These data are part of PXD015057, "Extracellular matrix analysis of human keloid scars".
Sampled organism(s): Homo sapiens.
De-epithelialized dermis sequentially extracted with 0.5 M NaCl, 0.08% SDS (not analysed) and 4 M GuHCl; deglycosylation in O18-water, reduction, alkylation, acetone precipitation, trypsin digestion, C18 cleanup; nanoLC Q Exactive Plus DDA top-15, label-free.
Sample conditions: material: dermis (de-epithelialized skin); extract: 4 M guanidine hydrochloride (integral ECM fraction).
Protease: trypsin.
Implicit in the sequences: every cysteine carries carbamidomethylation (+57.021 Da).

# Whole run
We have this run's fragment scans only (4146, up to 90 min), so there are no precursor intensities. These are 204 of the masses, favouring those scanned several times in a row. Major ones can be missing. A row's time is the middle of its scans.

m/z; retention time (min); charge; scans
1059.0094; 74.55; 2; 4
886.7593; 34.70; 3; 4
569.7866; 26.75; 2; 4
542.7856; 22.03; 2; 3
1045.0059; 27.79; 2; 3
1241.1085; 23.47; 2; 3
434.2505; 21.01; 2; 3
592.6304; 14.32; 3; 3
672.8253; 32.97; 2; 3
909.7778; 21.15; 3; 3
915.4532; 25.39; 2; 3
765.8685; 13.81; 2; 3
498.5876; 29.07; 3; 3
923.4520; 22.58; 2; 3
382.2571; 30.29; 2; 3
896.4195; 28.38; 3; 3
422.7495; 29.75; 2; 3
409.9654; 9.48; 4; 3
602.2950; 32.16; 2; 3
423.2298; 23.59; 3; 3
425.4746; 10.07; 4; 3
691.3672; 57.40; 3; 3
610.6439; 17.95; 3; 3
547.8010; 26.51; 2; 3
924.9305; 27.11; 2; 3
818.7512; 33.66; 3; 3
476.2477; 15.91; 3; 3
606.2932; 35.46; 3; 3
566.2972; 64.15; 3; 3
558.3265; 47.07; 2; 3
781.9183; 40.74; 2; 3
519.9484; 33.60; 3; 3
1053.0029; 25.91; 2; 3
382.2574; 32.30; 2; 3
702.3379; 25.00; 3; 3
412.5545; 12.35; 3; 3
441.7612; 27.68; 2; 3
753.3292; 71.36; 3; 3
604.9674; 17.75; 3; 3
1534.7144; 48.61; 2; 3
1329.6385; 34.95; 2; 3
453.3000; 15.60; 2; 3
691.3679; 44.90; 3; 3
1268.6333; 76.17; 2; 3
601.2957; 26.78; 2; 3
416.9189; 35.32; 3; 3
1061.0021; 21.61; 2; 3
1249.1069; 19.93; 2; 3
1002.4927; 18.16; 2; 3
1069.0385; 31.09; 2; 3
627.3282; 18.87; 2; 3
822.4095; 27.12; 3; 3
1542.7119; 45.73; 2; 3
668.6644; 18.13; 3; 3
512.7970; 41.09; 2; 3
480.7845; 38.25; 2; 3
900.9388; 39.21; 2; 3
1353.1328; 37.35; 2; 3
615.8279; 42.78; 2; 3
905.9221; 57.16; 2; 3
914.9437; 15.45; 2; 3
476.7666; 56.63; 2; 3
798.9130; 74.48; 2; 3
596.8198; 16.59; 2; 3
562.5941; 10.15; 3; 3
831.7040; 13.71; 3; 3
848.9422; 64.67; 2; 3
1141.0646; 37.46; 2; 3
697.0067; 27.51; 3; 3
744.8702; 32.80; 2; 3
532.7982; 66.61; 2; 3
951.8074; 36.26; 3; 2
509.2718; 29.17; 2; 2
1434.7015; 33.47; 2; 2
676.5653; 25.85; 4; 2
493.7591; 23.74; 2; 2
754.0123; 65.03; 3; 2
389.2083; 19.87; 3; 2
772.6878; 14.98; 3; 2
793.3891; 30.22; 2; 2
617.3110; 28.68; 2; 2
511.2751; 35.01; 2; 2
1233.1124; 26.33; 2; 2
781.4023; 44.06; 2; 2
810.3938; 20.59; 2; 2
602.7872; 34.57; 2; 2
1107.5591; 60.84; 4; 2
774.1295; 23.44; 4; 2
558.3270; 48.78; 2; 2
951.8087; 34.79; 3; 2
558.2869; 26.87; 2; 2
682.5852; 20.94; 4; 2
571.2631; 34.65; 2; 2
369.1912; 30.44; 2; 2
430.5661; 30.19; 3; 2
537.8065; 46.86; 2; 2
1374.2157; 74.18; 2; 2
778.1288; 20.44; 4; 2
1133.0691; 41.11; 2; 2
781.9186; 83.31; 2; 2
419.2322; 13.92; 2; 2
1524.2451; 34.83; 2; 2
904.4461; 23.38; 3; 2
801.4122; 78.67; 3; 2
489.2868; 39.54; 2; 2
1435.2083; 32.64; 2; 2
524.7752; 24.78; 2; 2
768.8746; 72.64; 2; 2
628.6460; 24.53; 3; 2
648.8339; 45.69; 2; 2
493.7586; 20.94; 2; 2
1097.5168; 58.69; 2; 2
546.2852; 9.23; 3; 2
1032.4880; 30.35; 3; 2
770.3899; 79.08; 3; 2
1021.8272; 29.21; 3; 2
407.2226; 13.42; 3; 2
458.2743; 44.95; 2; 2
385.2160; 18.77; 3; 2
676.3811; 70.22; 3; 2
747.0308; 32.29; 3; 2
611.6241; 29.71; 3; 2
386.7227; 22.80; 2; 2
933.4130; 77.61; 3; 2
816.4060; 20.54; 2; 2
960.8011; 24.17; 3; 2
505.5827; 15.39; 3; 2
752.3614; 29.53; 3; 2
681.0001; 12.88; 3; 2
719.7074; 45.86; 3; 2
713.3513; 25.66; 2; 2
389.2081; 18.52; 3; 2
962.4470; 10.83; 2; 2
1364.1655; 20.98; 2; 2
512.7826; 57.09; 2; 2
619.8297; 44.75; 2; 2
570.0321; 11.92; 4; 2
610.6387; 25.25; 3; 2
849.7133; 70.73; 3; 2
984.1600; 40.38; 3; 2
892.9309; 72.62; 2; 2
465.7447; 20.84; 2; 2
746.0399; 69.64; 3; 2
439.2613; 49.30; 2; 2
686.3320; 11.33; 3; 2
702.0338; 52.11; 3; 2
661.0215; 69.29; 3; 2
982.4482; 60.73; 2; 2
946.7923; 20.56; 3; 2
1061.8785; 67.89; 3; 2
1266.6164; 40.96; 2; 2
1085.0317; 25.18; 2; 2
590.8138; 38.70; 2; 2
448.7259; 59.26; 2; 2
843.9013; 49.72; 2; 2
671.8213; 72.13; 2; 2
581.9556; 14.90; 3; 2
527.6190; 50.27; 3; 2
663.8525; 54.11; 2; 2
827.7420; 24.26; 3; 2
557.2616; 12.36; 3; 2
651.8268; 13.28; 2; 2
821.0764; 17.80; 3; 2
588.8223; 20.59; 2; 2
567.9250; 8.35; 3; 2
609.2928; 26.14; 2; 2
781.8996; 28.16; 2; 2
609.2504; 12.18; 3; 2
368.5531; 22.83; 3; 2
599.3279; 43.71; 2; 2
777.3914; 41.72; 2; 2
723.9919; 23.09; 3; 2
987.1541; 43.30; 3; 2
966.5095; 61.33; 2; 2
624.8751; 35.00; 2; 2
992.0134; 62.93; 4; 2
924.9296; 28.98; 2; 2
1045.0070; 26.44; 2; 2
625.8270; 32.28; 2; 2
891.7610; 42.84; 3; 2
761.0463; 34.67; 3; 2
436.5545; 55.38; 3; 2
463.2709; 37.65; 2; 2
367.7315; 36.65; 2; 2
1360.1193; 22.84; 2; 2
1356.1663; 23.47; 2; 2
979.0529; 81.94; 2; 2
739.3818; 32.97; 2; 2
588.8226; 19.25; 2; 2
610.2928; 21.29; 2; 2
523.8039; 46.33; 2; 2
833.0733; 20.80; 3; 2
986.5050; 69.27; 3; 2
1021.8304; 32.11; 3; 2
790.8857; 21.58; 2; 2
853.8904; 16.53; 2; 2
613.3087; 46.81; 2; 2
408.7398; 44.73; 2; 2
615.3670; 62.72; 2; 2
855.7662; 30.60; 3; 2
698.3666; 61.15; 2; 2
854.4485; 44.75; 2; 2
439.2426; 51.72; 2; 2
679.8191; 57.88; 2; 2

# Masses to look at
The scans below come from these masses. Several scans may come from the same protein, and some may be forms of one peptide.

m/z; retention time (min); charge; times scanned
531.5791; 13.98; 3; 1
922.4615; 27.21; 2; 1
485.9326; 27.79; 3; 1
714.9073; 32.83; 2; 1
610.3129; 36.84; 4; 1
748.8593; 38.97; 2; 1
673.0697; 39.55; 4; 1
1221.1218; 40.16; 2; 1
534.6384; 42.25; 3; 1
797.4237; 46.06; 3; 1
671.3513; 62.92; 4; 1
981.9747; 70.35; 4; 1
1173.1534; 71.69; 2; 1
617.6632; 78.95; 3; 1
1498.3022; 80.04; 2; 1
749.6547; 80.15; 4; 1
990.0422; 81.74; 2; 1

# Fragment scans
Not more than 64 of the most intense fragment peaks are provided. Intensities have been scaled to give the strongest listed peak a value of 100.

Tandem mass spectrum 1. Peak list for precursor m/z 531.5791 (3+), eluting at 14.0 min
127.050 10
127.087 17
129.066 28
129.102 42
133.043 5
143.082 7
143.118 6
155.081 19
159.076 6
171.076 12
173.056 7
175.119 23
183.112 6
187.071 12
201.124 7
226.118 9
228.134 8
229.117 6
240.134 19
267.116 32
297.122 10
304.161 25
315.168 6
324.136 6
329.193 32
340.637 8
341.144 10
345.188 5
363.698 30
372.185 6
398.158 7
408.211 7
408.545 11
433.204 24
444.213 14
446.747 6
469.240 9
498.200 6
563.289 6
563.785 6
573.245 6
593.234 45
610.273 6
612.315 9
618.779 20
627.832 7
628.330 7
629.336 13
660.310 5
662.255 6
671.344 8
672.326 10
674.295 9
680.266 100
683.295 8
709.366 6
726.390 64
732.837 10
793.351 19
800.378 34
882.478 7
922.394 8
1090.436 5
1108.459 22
Putative peptide: GAVEKGEELSCEER
Conf.: 99%
Interpreted peaks: 129.07 b2; 133.04 imm(C(cam)); 159.08 internal GE-CO; 175.12 y1; 183.11 internal LS-H2O; 187.07 internal GE; 201.12 internal LS; 228.13 b3; 229.12 internal VE; 297.12 y4(2+); 304.16 y2; 315.17 internal EKG; 340.64 y5(2+); 433.20 y3; 593.23 y4; 618.78 y10(2+); 662.26 y5-H2O; 674.30 y11-H2O(2+); 680.27 y5; 683.30 y11(2+); 732.84 y12(2+); 793.35 y6; 800.38 b8; 922.39 y7; 1108.46 y9

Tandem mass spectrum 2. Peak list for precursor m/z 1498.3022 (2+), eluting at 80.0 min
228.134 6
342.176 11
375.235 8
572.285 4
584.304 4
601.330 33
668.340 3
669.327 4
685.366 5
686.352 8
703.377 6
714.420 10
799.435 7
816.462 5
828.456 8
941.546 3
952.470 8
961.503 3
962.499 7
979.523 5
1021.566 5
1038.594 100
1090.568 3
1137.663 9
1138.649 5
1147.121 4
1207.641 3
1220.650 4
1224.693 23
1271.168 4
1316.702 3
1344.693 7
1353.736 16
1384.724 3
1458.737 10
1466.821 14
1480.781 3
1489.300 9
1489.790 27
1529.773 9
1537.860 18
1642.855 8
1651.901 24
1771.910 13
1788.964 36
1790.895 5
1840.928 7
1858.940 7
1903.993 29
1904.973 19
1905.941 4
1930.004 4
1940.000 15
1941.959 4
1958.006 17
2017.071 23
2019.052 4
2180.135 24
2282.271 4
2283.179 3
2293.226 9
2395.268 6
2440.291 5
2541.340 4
Putative peptide: LNNLTFLYLDHNALESVPLNLPESLR
Conf.: 99%
Interpreted peaks: 228.13 b2; 342.18 b3; 375.24 y3; 584.30 y5-NH3; 601.33 y5; 685.37 b6-H2O; 686.35 b6-NH3; 703.38 b6; 714.42 y6; 799.44 b7-NH3; 816.46 b7; 828.46 y7; 941.55 y8; 962.50 b8-NH3; 979.52 b8; 1021.57 y9-NH3; 1038.59 y9; 1090.57 y19(2+); 1137.66 y10; 1147.12 y20(2+); 1207.64 b10; 1220.65 y21(2+); 1224.69 y11; 1271.17 y22(2+); 1316.70 a11; 1344.69 b11; 1353.74 y12; 1384.72 y24(2+); 1458.74 b12; 1466.82 y13; 1489.30 precursor-H2O(2+); 1489.79 precursor-NH3(2+); 1529.77 b13; 1537.86 y14; 1642.86 b14; 1651.90 y15; 1771.91 b15; 1788.96 y16; 1840.93 b16-H2O; 1858.94 b16; 1903.99 y17; 1930.00 a17; 1940.00 b17-H2O; 1958.01 b17; 2017.07 y18; 2180.14 y19; 2293.23 y20; 2395.27 b21; 2440.29 y21; 2541.34 y22

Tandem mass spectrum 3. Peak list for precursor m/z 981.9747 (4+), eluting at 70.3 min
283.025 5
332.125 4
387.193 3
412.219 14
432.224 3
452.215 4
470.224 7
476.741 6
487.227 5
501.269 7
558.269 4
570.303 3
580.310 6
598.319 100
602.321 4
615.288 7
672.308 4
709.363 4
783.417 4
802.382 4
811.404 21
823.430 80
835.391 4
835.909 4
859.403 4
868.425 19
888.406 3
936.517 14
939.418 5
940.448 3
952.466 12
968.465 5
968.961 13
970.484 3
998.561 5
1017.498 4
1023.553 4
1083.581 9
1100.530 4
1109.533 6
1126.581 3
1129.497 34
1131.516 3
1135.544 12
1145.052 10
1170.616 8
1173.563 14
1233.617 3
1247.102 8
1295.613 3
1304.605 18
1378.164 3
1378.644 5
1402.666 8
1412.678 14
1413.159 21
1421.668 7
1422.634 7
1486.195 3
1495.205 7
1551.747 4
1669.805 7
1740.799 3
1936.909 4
Putative peptide: GRTGDAGPVGPP(+15.99)GPP(+15.99)GPP(+15.99)GPP(+15.99)GPPSAGFDFSFLPQPPQEK
Conf.: 65%
Interpreted peaks: 387.19 y3-NH3; 412.22 y7(2+); 452.22 internal PPQE; 487.23 b5; 501.27 y4; 558.27 b6; 580.31 y5-H2O; 598.32 y5; 615.29 b7; 709.36 y6-NH3; 783.42 a9; 811.40 b9; 823.43 y7; 835.39 b19(2+); 868.43 b10; 936.52 y8; 940.45 b21(2+); 968.96 b22(2+); 1017.50 b23(2+); 1083.58 y9; 1100.53 b25-H2O(2+); 1109.53 b25(2+); 1135.54 b13; 1145.05 b26(2+); 1170.62 y10; 1173.56 b27(2+); 1247.10 b28(2+); 1295.61 b29-H2O(2+); 1304.61 b29(2+); 1378.16 b30(2+); 1402.67 b16; 1412.68 b31-H2O(2+); 1413.16 b31-NH3(2+); 1421.67 b31(2+); 1486.20 b32-H2O(2+); 1495.21 b32(2+); 1551.75 b33(2+); 1669.81 b19; 1936.91 b22

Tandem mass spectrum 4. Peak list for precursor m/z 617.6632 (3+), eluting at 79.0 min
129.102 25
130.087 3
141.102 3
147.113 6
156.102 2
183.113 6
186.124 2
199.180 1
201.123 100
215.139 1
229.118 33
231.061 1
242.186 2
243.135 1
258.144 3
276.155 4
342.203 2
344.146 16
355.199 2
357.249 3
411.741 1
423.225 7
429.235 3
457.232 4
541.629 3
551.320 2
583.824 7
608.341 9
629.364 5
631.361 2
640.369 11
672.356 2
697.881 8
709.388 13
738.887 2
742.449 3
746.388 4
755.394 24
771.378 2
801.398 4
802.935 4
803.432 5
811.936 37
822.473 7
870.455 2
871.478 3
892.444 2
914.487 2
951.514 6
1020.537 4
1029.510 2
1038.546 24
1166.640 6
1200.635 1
Putative peptide: DLLDDLKSELTGKFEK
Conf.: 99%
Interpreted peaks: 129.10 y1-H2O; 130.09 y1-NH3; 147.11 y1; 186.12 internal GK; 201.12 a2; 215.14 internal LT; 229.12 b2; 231.06 internal DD; 242.19 internal LK; 243.14 internal EL; 258.14 y2-H2O; 276.16 y2; 342.20 b3; 344.15 internal LDD; 355.20 y6(2+); 411.74 y7(2+); 423.23 y3; 429.24 a4; 457.23 b4; 541.63 y14(3+); 551.32 y4; 583.82 y10(2+); 608.34 y5; 631.36 y11-H2O(2+); 640.37 y11(2+); 697.88 y12(2+); 709.39 y6; 746.39 y13-H2O(2+); 755.39 y13(2+); 802.94 y14-H2O(2+); 803.43 y14-H2O(2+) iso1; 811.94 y14(2+); 822.47 y7; 951.51 y8; 1020.54 y9-H2O; 1029.51 b9; 1038.55 y9; 1166.64 y10

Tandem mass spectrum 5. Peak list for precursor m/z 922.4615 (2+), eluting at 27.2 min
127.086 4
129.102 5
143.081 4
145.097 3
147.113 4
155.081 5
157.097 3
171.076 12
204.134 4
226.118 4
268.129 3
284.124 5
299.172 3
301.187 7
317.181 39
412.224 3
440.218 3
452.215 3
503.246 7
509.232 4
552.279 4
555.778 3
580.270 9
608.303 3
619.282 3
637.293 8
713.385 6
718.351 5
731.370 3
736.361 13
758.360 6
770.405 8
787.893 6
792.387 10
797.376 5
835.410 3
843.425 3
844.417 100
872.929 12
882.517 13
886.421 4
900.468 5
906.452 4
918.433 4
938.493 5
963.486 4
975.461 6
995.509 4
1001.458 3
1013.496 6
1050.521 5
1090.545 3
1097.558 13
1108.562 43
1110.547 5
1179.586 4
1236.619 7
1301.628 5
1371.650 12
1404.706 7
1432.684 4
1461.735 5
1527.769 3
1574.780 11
Putative peptide: VGP(+15.99)P(+15.99)GPAGAP(+15.99)GPAGPLGEP(+15.99)GK
Conf.: 75%
Interpreted peaks: 127.09 internal GP-CO; 129.10 a2; 143.08 internal GP(+15.99)-CO; 147.11 y1; 155.08 internal GP; 157.10 b2; 171.08 internal GP(+15.99); 204.13 y2; 226.12 internal GPA; 268.13 internal P(+15.99)GP; 284.12 internal GP(+15.99)P(+15.99); 299.17 y3-H2O; 317.18 y3; 440.22 b5; 452.22 internal P(+15.99)P(+15.99)GPA; 503.25 y5; 509.23 internal P(+15.99)P(+15.99)GPAG; 608.30 b7; 713.39 y7; 718.35 b9-H2O; 731.37 y17(2+); 736.36 b9; 770.41 y8; 787.89 y18(2+); 835.41 y19-H2O(2+); 844.42 y19(2+); 872.93 y20(2+); 938.49 y10; 995.51 y11; 1090.55 y12-H2O; 1108.56 y12; 1236.62 y14; 1404.71 y16; 1461.74 y17; 1574.78 y18

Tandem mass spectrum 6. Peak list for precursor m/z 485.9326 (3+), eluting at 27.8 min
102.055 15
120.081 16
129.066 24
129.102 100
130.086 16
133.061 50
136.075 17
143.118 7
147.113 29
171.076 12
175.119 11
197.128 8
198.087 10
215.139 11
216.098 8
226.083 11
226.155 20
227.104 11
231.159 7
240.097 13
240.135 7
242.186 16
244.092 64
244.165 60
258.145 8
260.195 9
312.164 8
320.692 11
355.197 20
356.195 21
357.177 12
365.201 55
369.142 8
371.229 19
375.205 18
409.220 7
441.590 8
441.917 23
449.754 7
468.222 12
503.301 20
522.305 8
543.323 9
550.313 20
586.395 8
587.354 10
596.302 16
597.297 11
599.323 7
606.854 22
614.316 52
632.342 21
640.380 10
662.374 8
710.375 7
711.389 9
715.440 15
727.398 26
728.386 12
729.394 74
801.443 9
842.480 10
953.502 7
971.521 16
Putative peptide: N(+0.98)QLKELPEKMPK
Conf.: 55%
Close rivals: NQ(+0.98)LKELPEKMPK [40%]
Interpreted peaks for the first candidate: 102.06 imm(E); 129.10 y1-H2O; 130.09 y1-NH3; 147.11 y1; 216.10 a2; 226.08 b2-H2O; 226.16 y2-H2O; 227.10 internal PE; 240.14 internal KE-H2O; 242.19 internal LK; 244.09 b2; 244.17 y2; 258.15 internal KE; 355.20 b6-H2O(2+); 356.20 y6-H2O(2+); 357.18 b3; 365.20 y6(2+); 371.23 internal LKE; 375.21 y3; 503.30 y4; 550.31 y9(2+); 596.30 b5-H2O; 606.85 y10(2+); 614.32 b5; 632.34 y5; 662.37 y11-NH3(2+); 710.38 b6-NH3; 711.39 y6-H2O; 727.40 b6; 729.39 y6; 842.48 y7; 971.52 y8

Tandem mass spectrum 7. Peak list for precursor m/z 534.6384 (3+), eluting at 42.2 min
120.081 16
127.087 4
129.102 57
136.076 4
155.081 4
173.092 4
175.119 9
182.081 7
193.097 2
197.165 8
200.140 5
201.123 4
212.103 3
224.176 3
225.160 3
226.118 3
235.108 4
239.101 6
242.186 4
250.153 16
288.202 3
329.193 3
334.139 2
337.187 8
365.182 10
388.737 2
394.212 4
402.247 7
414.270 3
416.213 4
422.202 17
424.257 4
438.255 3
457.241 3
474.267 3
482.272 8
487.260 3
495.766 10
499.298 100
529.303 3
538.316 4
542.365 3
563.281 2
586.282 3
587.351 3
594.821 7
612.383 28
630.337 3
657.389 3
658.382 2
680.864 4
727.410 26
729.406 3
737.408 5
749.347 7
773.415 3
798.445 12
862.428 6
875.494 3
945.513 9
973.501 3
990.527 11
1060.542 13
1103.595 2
Putative peptide: KLTAKDFADIPNLR
Conf.: 99%
Interpreted peaks: 120.08 imm(F); 155.08 internal TA-H2O; 173.09 internal TA; 175.12 y1; 200.14 internal AK; 212.10 internal PN; 224.18 b2-H2O; 225.16 b2-NH3; 242.19 b2; 250.15 y4(2+); 288.20 y2; 334.14 internal DFA; 402.25 y3; 414.27 b4; 416.21 internal TAKD; 438.26 b8(2+); 482.27 y4-NH3; 495.77 b9(2+); 499.30 y4; 542.37 b5; 594.82 y10(2+); 612.38 y5; 630.34 y11(2+); 657.39 b6; 680.86 y12(2+); 727.41 y6; 737.41 y13(2+); 798.45 y7; 875.49 b8; 945.51 y8; 973.50 b9-NH3; 990.53 b9; 1060.54 y9

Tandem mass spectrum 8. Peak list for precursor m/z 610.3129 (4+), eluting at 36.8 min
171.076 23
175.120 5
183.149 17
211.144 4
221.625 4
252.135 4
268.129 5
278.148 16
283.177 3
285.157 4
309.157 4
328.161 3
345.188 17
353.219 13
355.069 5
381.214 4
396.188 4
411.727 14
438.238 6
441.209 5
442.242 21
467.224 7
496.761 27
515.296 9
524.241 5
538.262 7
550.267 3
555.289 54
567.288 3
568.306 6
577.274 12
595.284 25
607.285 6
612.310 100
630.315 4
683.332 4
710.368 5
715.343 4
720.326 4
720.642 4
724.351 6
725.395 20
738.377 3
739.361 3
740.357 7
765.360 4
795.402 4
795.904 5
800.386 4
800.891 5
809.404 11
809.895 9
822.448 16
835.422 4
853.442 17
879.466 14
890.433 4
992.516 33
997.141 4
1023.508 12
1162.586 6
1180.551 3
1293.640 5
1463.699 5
Putative peptide: GPPGSAGAPGKDGLNGLP(+15.99)GPIGP(+15.99)PGP(+15.99)R
Conf.: 20%
Close rivals: GPPGSAGAPGKDGLNGLP(+15.99)GPIGP(+15.99)P(+15.99)GPR [10%]; GPPGSAGAPGKDGLNGLP(+15.99)GPIGPP(+15.99)GP(+15.99)R [10%]
Interpreted peaks for the first candidate: 171.08 internal P(+15.99)G; 175.12 y1; 183.15 internal PI-CO; 211.14 internal PI; 221.63 y4(2+); 252.14 b3; 268.13 internal P(+15.99)GP; 278.15 y5(2+); 283.18 internal PGK; 285.16 internal GLN; 309.16 b4; 328.16 y3-NH3; 345.19 y3; 381.21 internal LP(+15.99)GP; 396.19 b5; 411.73 y8(2+); 438.24 internal P(+15.99)GPIG; 441.21 internal PGSAGA; 442.24 y4; 467.22 b6; 496.76 y10(2+); 524.24 b7; 538.26 y5-NH3; 555.29 y5; 567.29 a8; 568.31 internal PGKDGL; 577.27 b8-H2O; 595.28 b8; 612.31 y6; 725.40 y7; 800.39 b19-NH3(2+); 800.89 b19-NH3(2+) iso1; 822.45 y8; 879.47 y9; 992.52 y10; 1162.59 b14

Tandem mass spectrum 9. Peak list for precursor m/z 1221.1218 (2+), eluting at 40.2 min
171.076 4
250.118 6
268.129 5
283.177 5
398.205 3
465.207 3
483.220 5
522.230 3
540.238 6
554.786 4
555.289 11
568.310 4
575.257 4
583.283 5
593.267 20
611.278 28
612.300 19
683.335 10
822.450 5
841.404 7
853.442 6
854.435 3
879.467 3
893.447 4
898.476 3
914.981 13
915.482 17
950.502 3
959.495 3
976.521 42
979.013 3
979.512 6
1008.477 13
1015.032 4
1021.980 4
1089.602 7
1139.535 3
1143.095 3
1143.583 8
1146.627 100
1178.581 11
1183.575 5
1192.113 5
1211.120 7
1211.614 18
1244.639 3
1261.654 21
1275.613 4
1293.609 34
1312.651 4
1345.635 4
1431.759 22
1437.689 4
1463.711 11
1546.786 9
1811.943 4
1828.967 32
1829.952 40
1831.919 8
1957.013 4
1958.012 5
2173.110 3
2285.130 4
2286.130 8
Putative peptide: GPSGLAGPKGAN(+0.98)GDPGRPGEPGLPGAR selected as M+1
Conf.: 25%
Close rivals: GARGPTGKPGPKGTSGGDGPPGPPGER [10%]
Interpreted peaks for the first candidate: 822.45 b10; 853.44 y9; 893.45 y19-H2O(2+); 950.50 y10; 979.51 y21(2+); 1015.03 y22(2+); 1143.58 y25(2+); 1183.58 y26-NH3(2+); 1192.11 y26(2+); 1211.61 precursor-H2O(2+); 1958.01 y21; 2286.13 y25

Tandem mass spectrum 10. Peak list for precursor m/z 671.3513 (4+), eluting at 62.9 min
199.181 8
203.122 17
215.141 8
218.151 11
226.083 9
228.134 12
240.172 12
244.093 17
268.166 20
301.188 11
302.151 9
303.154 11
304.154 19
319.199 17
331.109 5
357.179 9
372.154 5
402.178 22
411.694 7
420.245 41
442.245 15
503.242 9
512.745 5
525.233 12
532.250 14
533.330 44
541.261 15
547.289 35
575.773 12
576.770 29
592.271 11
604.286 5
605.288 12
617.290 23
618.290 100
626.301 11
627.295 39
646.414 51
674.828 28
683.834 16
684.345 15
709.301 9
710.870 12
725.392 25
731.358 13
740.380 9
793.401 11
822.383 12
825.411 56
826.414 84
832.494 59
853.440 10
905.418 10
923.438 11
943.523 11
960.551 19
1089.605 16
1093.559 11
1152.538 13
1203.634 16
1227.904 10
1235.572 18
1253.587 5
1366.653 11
Putative peptide: MVSHHN(+0.98)LTTGATLINEQWLLTTAK selected as M+2
Conf.: 90%
Interpreted peaks: 203.12 a2; 218.15 y2; 301.19 y3-H2O; 319.20 y3; 357.18 internal INE; 372.15 internal NEQ; 402.18 b7-NH3(2+); 420.25 y4; 533.33 y5; 575.77 b11(2+); 592.27 b5; 617.29 b12-H2O(2+); 626.30 b12(2+); 646.41 y6; 832.49 y7; 943.52 y8-NH3; 960.55 y8; 1089.61 y9; 1203.63 y10

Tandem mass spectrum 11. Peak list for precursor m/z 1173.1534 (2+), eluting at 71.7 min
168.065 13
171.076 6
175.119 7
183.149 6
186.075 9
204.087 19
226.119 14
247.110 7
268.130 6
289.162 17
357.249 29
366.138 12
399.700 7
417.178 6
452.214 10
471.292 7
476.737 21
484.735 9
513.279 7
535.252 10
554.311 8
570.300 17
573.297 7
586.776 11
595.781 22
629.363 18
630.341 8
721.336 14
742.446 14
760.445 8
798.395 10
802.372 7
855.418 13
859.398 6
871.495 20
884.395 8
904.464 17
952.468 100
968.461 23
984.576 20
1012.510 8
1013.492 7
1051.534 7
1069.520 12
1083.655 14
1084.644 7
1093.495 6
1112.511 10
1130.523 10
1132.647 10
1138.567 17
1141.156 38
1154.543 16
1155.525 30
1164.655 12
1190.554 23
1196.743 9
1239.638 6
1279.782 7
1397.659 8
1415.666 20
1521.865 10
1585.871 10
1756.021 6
Putative peptide: KVTFNGLNQM(+15.99)IVIELGTNPLK
Conf.: 90%
Interpreted peaks: 357.25 y3; 471.29 y4; 573.30 b5-NH3; 629.36 y6; 742.45 y7; 760.45 b7; 871.50 y8; 984.58 y9; 1083.66 y10; 1141.16 precursor-CH4SO(2+); 1164.66 precursor-NH3(2+); 1196.74 y11; 1521.87 y14-CH4SO; 1585.87 y14

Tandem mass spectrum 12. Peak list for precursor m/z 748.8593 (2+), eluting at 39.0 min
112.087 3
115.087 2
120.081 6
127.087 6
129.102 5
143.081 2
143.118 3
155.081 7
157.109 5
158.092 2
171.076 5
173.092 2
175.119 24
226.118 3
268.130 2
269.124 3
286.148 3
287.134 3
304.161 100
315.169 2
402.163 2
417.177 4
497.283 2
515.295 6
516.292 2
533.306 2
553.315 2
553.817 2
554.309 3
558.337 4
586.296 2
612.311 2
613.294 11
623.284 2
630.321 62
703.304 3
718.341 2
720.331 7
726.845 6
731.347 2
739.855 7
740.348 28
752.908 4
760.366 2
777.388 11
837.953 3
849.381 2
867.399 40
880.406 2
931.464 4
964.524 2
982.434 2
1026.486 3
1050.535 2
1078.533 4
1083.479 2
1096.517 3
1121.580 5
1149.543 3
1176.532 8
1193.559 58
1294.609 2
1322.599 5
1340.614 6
Putative peptide: RGTVTDFPGFDER
Conf.: 99%
Interpreted peaks: 112.09 imm(R-NH3); 120.08 imm(F); 127.09 internal PG-CO; 155.08 internal PG; 157.11 y1-H2O; 158.09 y1-NH3; 175.12 y1; 286.15 y2-H2O; 287.13 y2-NH3; 304.16 y2; 402.16 y3-NH3; 417.18 internal DFPG; 497.28 b5-H2O; 515.30 b5; 612.31 b6-H2O; 613.29 b6-NH3; 623.28 y5; 630.32 b6; 703.30 y6-NH3; 720.33 y6; 739.86 precursor-H2O(2+); 740.35 precursor-NH3(2+); 760.37 b7-NH3; 777.39 b7; 849.38 y7-H2O; 867.40 y7; 931.46 b9; 982.43 y8; 1050.54 a10; 1078.53 b10; 1083.48 y9; 1176.53 b11-NH3; 1193.56 b11; 1294.61 a12; 1322.60 b12; 1340.61 y12

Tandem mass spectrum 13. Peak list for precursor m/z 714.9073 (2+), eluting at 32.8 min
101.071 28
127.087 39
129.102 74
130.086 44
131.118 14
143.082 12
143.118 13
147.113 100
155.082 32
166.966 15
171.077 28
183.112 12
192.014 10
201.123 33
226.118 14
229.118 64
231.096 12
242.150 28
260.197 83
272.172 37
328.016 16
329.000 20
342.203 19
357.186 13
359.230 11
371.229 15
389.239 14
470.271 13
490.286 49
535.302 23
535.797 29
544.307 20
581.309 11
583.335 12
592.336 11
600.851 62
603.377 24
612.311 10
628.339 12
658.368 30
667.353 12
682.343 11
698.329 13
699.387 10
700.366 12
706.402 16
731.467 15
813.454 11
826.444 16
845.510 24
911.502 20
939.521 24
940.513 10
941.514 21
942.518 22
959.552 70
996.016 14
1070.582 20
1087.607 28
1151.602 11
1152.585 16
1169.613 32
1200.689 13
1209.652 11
Putative peptide: LDLQNNKITEIK
Conf.: 99%
Interpreted peaks: 101.07 imm(Q); 129.10 y1-H2O; 130.09 y1-NH3; 147.11 y1; 201.12 a2; 229.12 b2; 231.10 internal TE; 242.15 internal LQ; 260.20 y2; 342.20 b3; 357.19 internal NNK; 371.23 y3-H2O; 389.24 y3; 470.27 b8(2+); 490.29 y4; 535.30 y9-H2O(2+); 535.80 y9-NH3(2+); 544.31 y9(2+); 592.34 y10-NH3(2+); 600.85 y10(2+); 603.38 y5; 658.37 y11(2+); 706.40 precursor-NH3(2+); 731.47 y6; 826.44 b7; 845.51 y7; 939.52 b8; 942.52 y8-NH3; 959.55 y8; 1070.58 y9-NH3; 1087.61 y9; 1151.60 b10-H2O; 1152.59 b10-NH3; 1169.61 b10; 1200.69 y10

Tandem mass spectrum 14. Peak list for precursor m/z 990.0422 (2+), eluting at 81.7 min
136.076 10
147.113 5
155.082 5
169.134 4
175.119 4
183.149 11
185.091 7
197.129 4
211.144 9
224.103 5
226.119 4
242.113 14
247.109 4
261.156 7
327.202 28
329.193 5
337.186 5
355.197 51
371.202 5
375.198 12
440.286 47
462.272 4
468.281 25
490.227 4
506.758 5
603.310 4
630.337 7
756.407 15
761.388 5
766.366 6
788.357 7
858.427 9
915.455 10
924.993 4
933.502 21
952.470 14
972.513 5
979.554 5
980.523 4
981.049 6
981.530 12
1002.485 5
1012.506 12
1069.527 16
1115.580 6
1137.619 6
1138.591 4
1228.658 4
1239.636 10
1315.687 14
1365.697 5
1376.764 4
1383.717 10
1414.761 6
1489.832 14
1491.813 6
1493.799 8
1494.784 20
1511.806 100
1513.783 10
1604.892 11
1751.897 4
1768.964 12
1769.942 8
Putative peptide: not identified

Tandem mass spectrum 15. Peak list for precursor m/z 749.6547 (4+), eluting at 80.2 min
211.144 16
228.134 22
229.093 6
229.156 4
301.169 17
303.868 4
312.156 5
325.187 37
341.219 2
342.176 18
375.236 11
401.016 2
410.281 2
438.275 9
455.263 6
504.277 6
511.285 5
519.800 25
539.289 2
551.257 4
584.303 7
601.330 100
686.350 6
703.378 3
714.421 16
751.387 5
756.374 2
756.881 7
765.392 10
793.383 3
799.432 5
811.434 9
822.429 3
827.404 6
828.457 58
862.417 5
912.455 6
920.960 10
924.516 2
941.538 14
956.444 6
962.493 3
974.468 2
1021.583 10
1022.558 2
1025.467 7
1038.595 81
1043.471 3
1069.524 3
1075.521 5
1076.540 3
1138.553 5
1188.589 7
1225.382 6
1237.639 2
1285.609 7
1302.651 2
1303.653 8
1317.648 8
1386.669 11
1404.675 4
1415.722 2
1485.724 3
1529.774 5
Same neutral mass as scan 2, in a different charge state and at about the same time. Recurring here: that scan's b6, b13, y3, y5, y6, y7, y8 and y9.
Putative peptide: LNNLTFLYLDHNALESVPLNLPESLR
Conf.: 90%
Interpreted peaks: 211.14 internal PL; 228.13 b2; 229.09 internal NN; 301.17 y5(2+); 325.19 internal PLN; 341.22 internal LNL; 342.18 b3; 375.24 y3; 455.26 b4; 504.28 y4; 511.29 y9-NH3(2+); 519.80 y9(2+); 584.30 y5-NH3; 601.33 y5; 686.35 b6-NH3; 703.38 b6; 714.42 y6; 756.88 b13-NH3(2+); 765.39 b13(2+); 799.43 b7-NH3; 811.43 y7-NH3; 828.46 y7; 920.96 b16-H2O(2+); 924.52 y8-NH3; 941.54 y8; 962.49 b8-NH3; 1038.60 y9; 1529.77 b13

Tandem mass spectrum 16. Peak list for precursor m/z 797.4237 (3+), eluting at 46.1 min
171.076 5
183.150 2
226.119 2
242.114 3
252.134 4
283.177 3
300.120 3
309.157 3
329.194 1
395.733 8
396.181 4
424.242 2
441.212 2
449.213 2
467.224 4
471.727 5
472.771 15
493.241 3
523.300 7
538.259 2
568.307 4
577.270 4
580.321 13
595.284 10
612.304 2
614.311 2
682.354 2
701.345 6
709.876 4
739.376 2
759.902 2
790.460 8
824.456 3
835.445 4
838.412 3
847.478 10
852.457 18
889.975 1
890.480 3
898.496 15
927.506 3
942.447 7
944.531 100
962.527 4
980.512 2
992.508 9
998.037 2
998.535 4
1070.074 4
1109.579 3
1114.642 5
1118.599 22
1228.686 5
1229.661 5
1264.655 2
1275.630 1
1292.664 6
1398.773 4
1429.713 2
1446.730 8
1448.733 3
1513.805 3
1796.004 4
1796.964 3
Putative peptide: GPPGSAGAPGKDGLNGLPGPIGPPGPR
Conf.: 99%
Interpreted peaks: 226.12 internal GAP; 242.11 internal PGS; 252.13 b3; 283.18 internal PGK; 309.16 b4; 329.19 y3; 395.73 y8(2+); 396.18 b5; 424.24 y9(2+); 441.21 internal PGSAGA; 449.21 b6-H2O; 467.22 b6; 472.77 y10(2+); 523.30 y5; 568.31 internal PGKDGL; 577.27 b8-H2O; 580.32 y6; 595.28 b8; 790.46 y8; 847.48 y9; 889.98 y19-NH3(2+); 890.48 y19-NH3(2+) iso1; 898.50 y19(2+); 927.51 y10-NH3; 944.53 y10; 962.53 y21(2+); 998.04 y22(2+); 998.54 y22(2+) iso1; 1070.07 y24(2+); 1109.58 y25-H2O(2+); 1114.64 y12; 1118.60 y25(2+); 1228.69 y13; 1398.77 y15; 1429.71 b17-NH3; 1446.73 b17; 1513.81 y16; 1796.00 y19

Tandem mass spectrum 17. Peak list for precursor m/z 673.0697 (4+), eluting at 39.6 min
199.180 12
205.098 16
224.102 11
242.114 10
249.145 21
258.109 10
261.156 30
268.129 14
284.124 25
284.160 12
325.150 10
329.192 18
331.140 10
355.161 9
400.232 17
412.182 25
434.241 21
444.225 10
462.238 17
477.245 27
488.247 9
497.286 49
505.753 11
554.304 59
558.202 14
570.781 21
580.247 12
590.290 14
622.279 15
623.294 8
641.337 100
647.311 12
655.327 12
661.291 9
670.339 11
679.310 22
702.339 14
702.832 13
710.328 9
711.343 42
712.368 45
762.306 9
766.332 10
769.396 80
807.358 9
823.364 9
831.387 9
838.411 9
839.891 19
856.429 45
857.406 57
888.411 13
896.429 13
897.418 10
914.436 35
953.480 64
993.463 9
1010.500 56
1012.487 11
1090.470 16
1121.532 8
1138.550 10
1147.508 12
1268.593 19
Putative peptide: GFSGLQGPP(+15.99)GPP(+15.99)GSPGEQGPSGASGPAGPR
Conf.: 65%
Interpreted peaks: 205.10 b2; 224.10 internal GSP-H2O; 242.11 internal GSP; 249.15 y5(2+); 258.11 internal EQ; 268.13 internal GPP(+15.99); 284.12 internal PGE; 325.15 internal GPP(+15.99)G; 329.19 y3; 331.14 b4-H2O; 355.16 internal PP(+15.99)GS; 400.23 y4; 412.18 internal PGEQ; 434.24 a5; 444.23 b5-H2O; 462.24 b5; 477.25 y11(2+); 497.29 y5; 505.75 y12(2+); 554.30 y6; 590.29 b6; 641.34 y7; 647.31 b7; 702.34 y16-H2O(2+); 702.83 y16-NH3(2+); 711.34 y16(2+); 712.37 y8; 769.40 y9; 831.39 y19-NH3(2+); 838.41 y10-H2O; 839.89 y19(2+); 856.43 y10; 857.41 b9; 888.41 y20(2+); 896.43 b10-H2O; 897.42 b10-NH3; 914.44 b10; 953.48 y11; 993.46 b11-H2O; 1010.50 y12; 1121.53 y13-NH3; 1138.55 y13; 1268.59 b14

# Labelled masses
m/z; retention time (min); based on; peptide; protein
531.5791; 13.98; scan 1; GAVEKGEELSCEER; SFN
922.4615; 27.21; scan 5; VGP(+15.99)P(+15.99)GPAGAP(+15.99)GPAGPLGEP(+15.99)GK (uncertain); COL5A2, if the peptide is right
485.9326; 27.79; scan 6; N(+0.98)QLKELPEKMPK (site uncertain); DCN
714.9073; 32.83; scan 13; LDLQNNKITEIK; DCN
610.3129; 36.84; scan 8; GPPGSAGAPGKDGLNGLP(+15.99)GPIGP(+15.99)PGP(+15.99)R (only a guess); COL1A1, if the peptide is right
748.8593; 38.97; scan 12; RGTVTDFPGFDER; ANXA5
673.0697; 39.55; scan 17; GFSGLQGPP(+15.99)GPP(+15.99)GSPGEQGPSGASGPAGPR (uncertain); COL1A1, if the peptide is right
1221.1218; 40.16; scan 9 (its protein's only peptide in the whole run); GPSGLAGPKGAN(+0.98)GDPGRPGEPGLPGAR selected as M+1 (only a guess); COL2A1, if the peptide is right (rests on one peptide)
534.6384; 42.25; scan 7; KLTAKDFADIPNLR; OGN
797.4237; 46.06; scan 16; GPPGSAGAPGKDGLNGLPGPIGPPGPR; COL1A1
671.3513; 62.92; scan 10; MVSHHN(+0.98)LTTGATLINEQWLLTTAK selected as M+2; HP (or a close relative)
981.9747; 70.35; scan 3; GRTGDAGPVGPP(+15.99)GPP(+15.99)GPP(+15.99)GPP(+15.99)GPPSAGFDFSFLPQPPQEK (uncertain); COL1A1, if the peptide is right
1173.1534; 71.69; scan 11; KVTFNGLNQM(+15.99)IVIELGTNPLK; DCN
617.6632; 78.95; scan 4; DLLDDLKSELTGKFEK; ANXA5
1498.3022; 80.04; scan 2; LNNLTFLYLDHNALESVPLNLPESLR; OGN
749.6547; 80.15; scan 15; LNNLTFLYLDHNALESVPLNLPESLR; OGN
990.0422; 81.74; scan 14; no label; -

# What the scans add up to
- Scans 2, 7 and 15: 2 peptides of Mimecan (OGN, P20774). These scans cover residues 133-146 and 212-237 of its 298 residues.
- Scans 4 and 12: 2 peptides of Annexin A5 (ANXA5, P08758). These scans cover residues 6-18 and 64-79 of its 320 residues.
- Scans 6, 11 and 13: 3 peptides of Decorin (DCN, P07585). These scans cover residues 86-97, 139-150 and 167-187 of its 359 residues.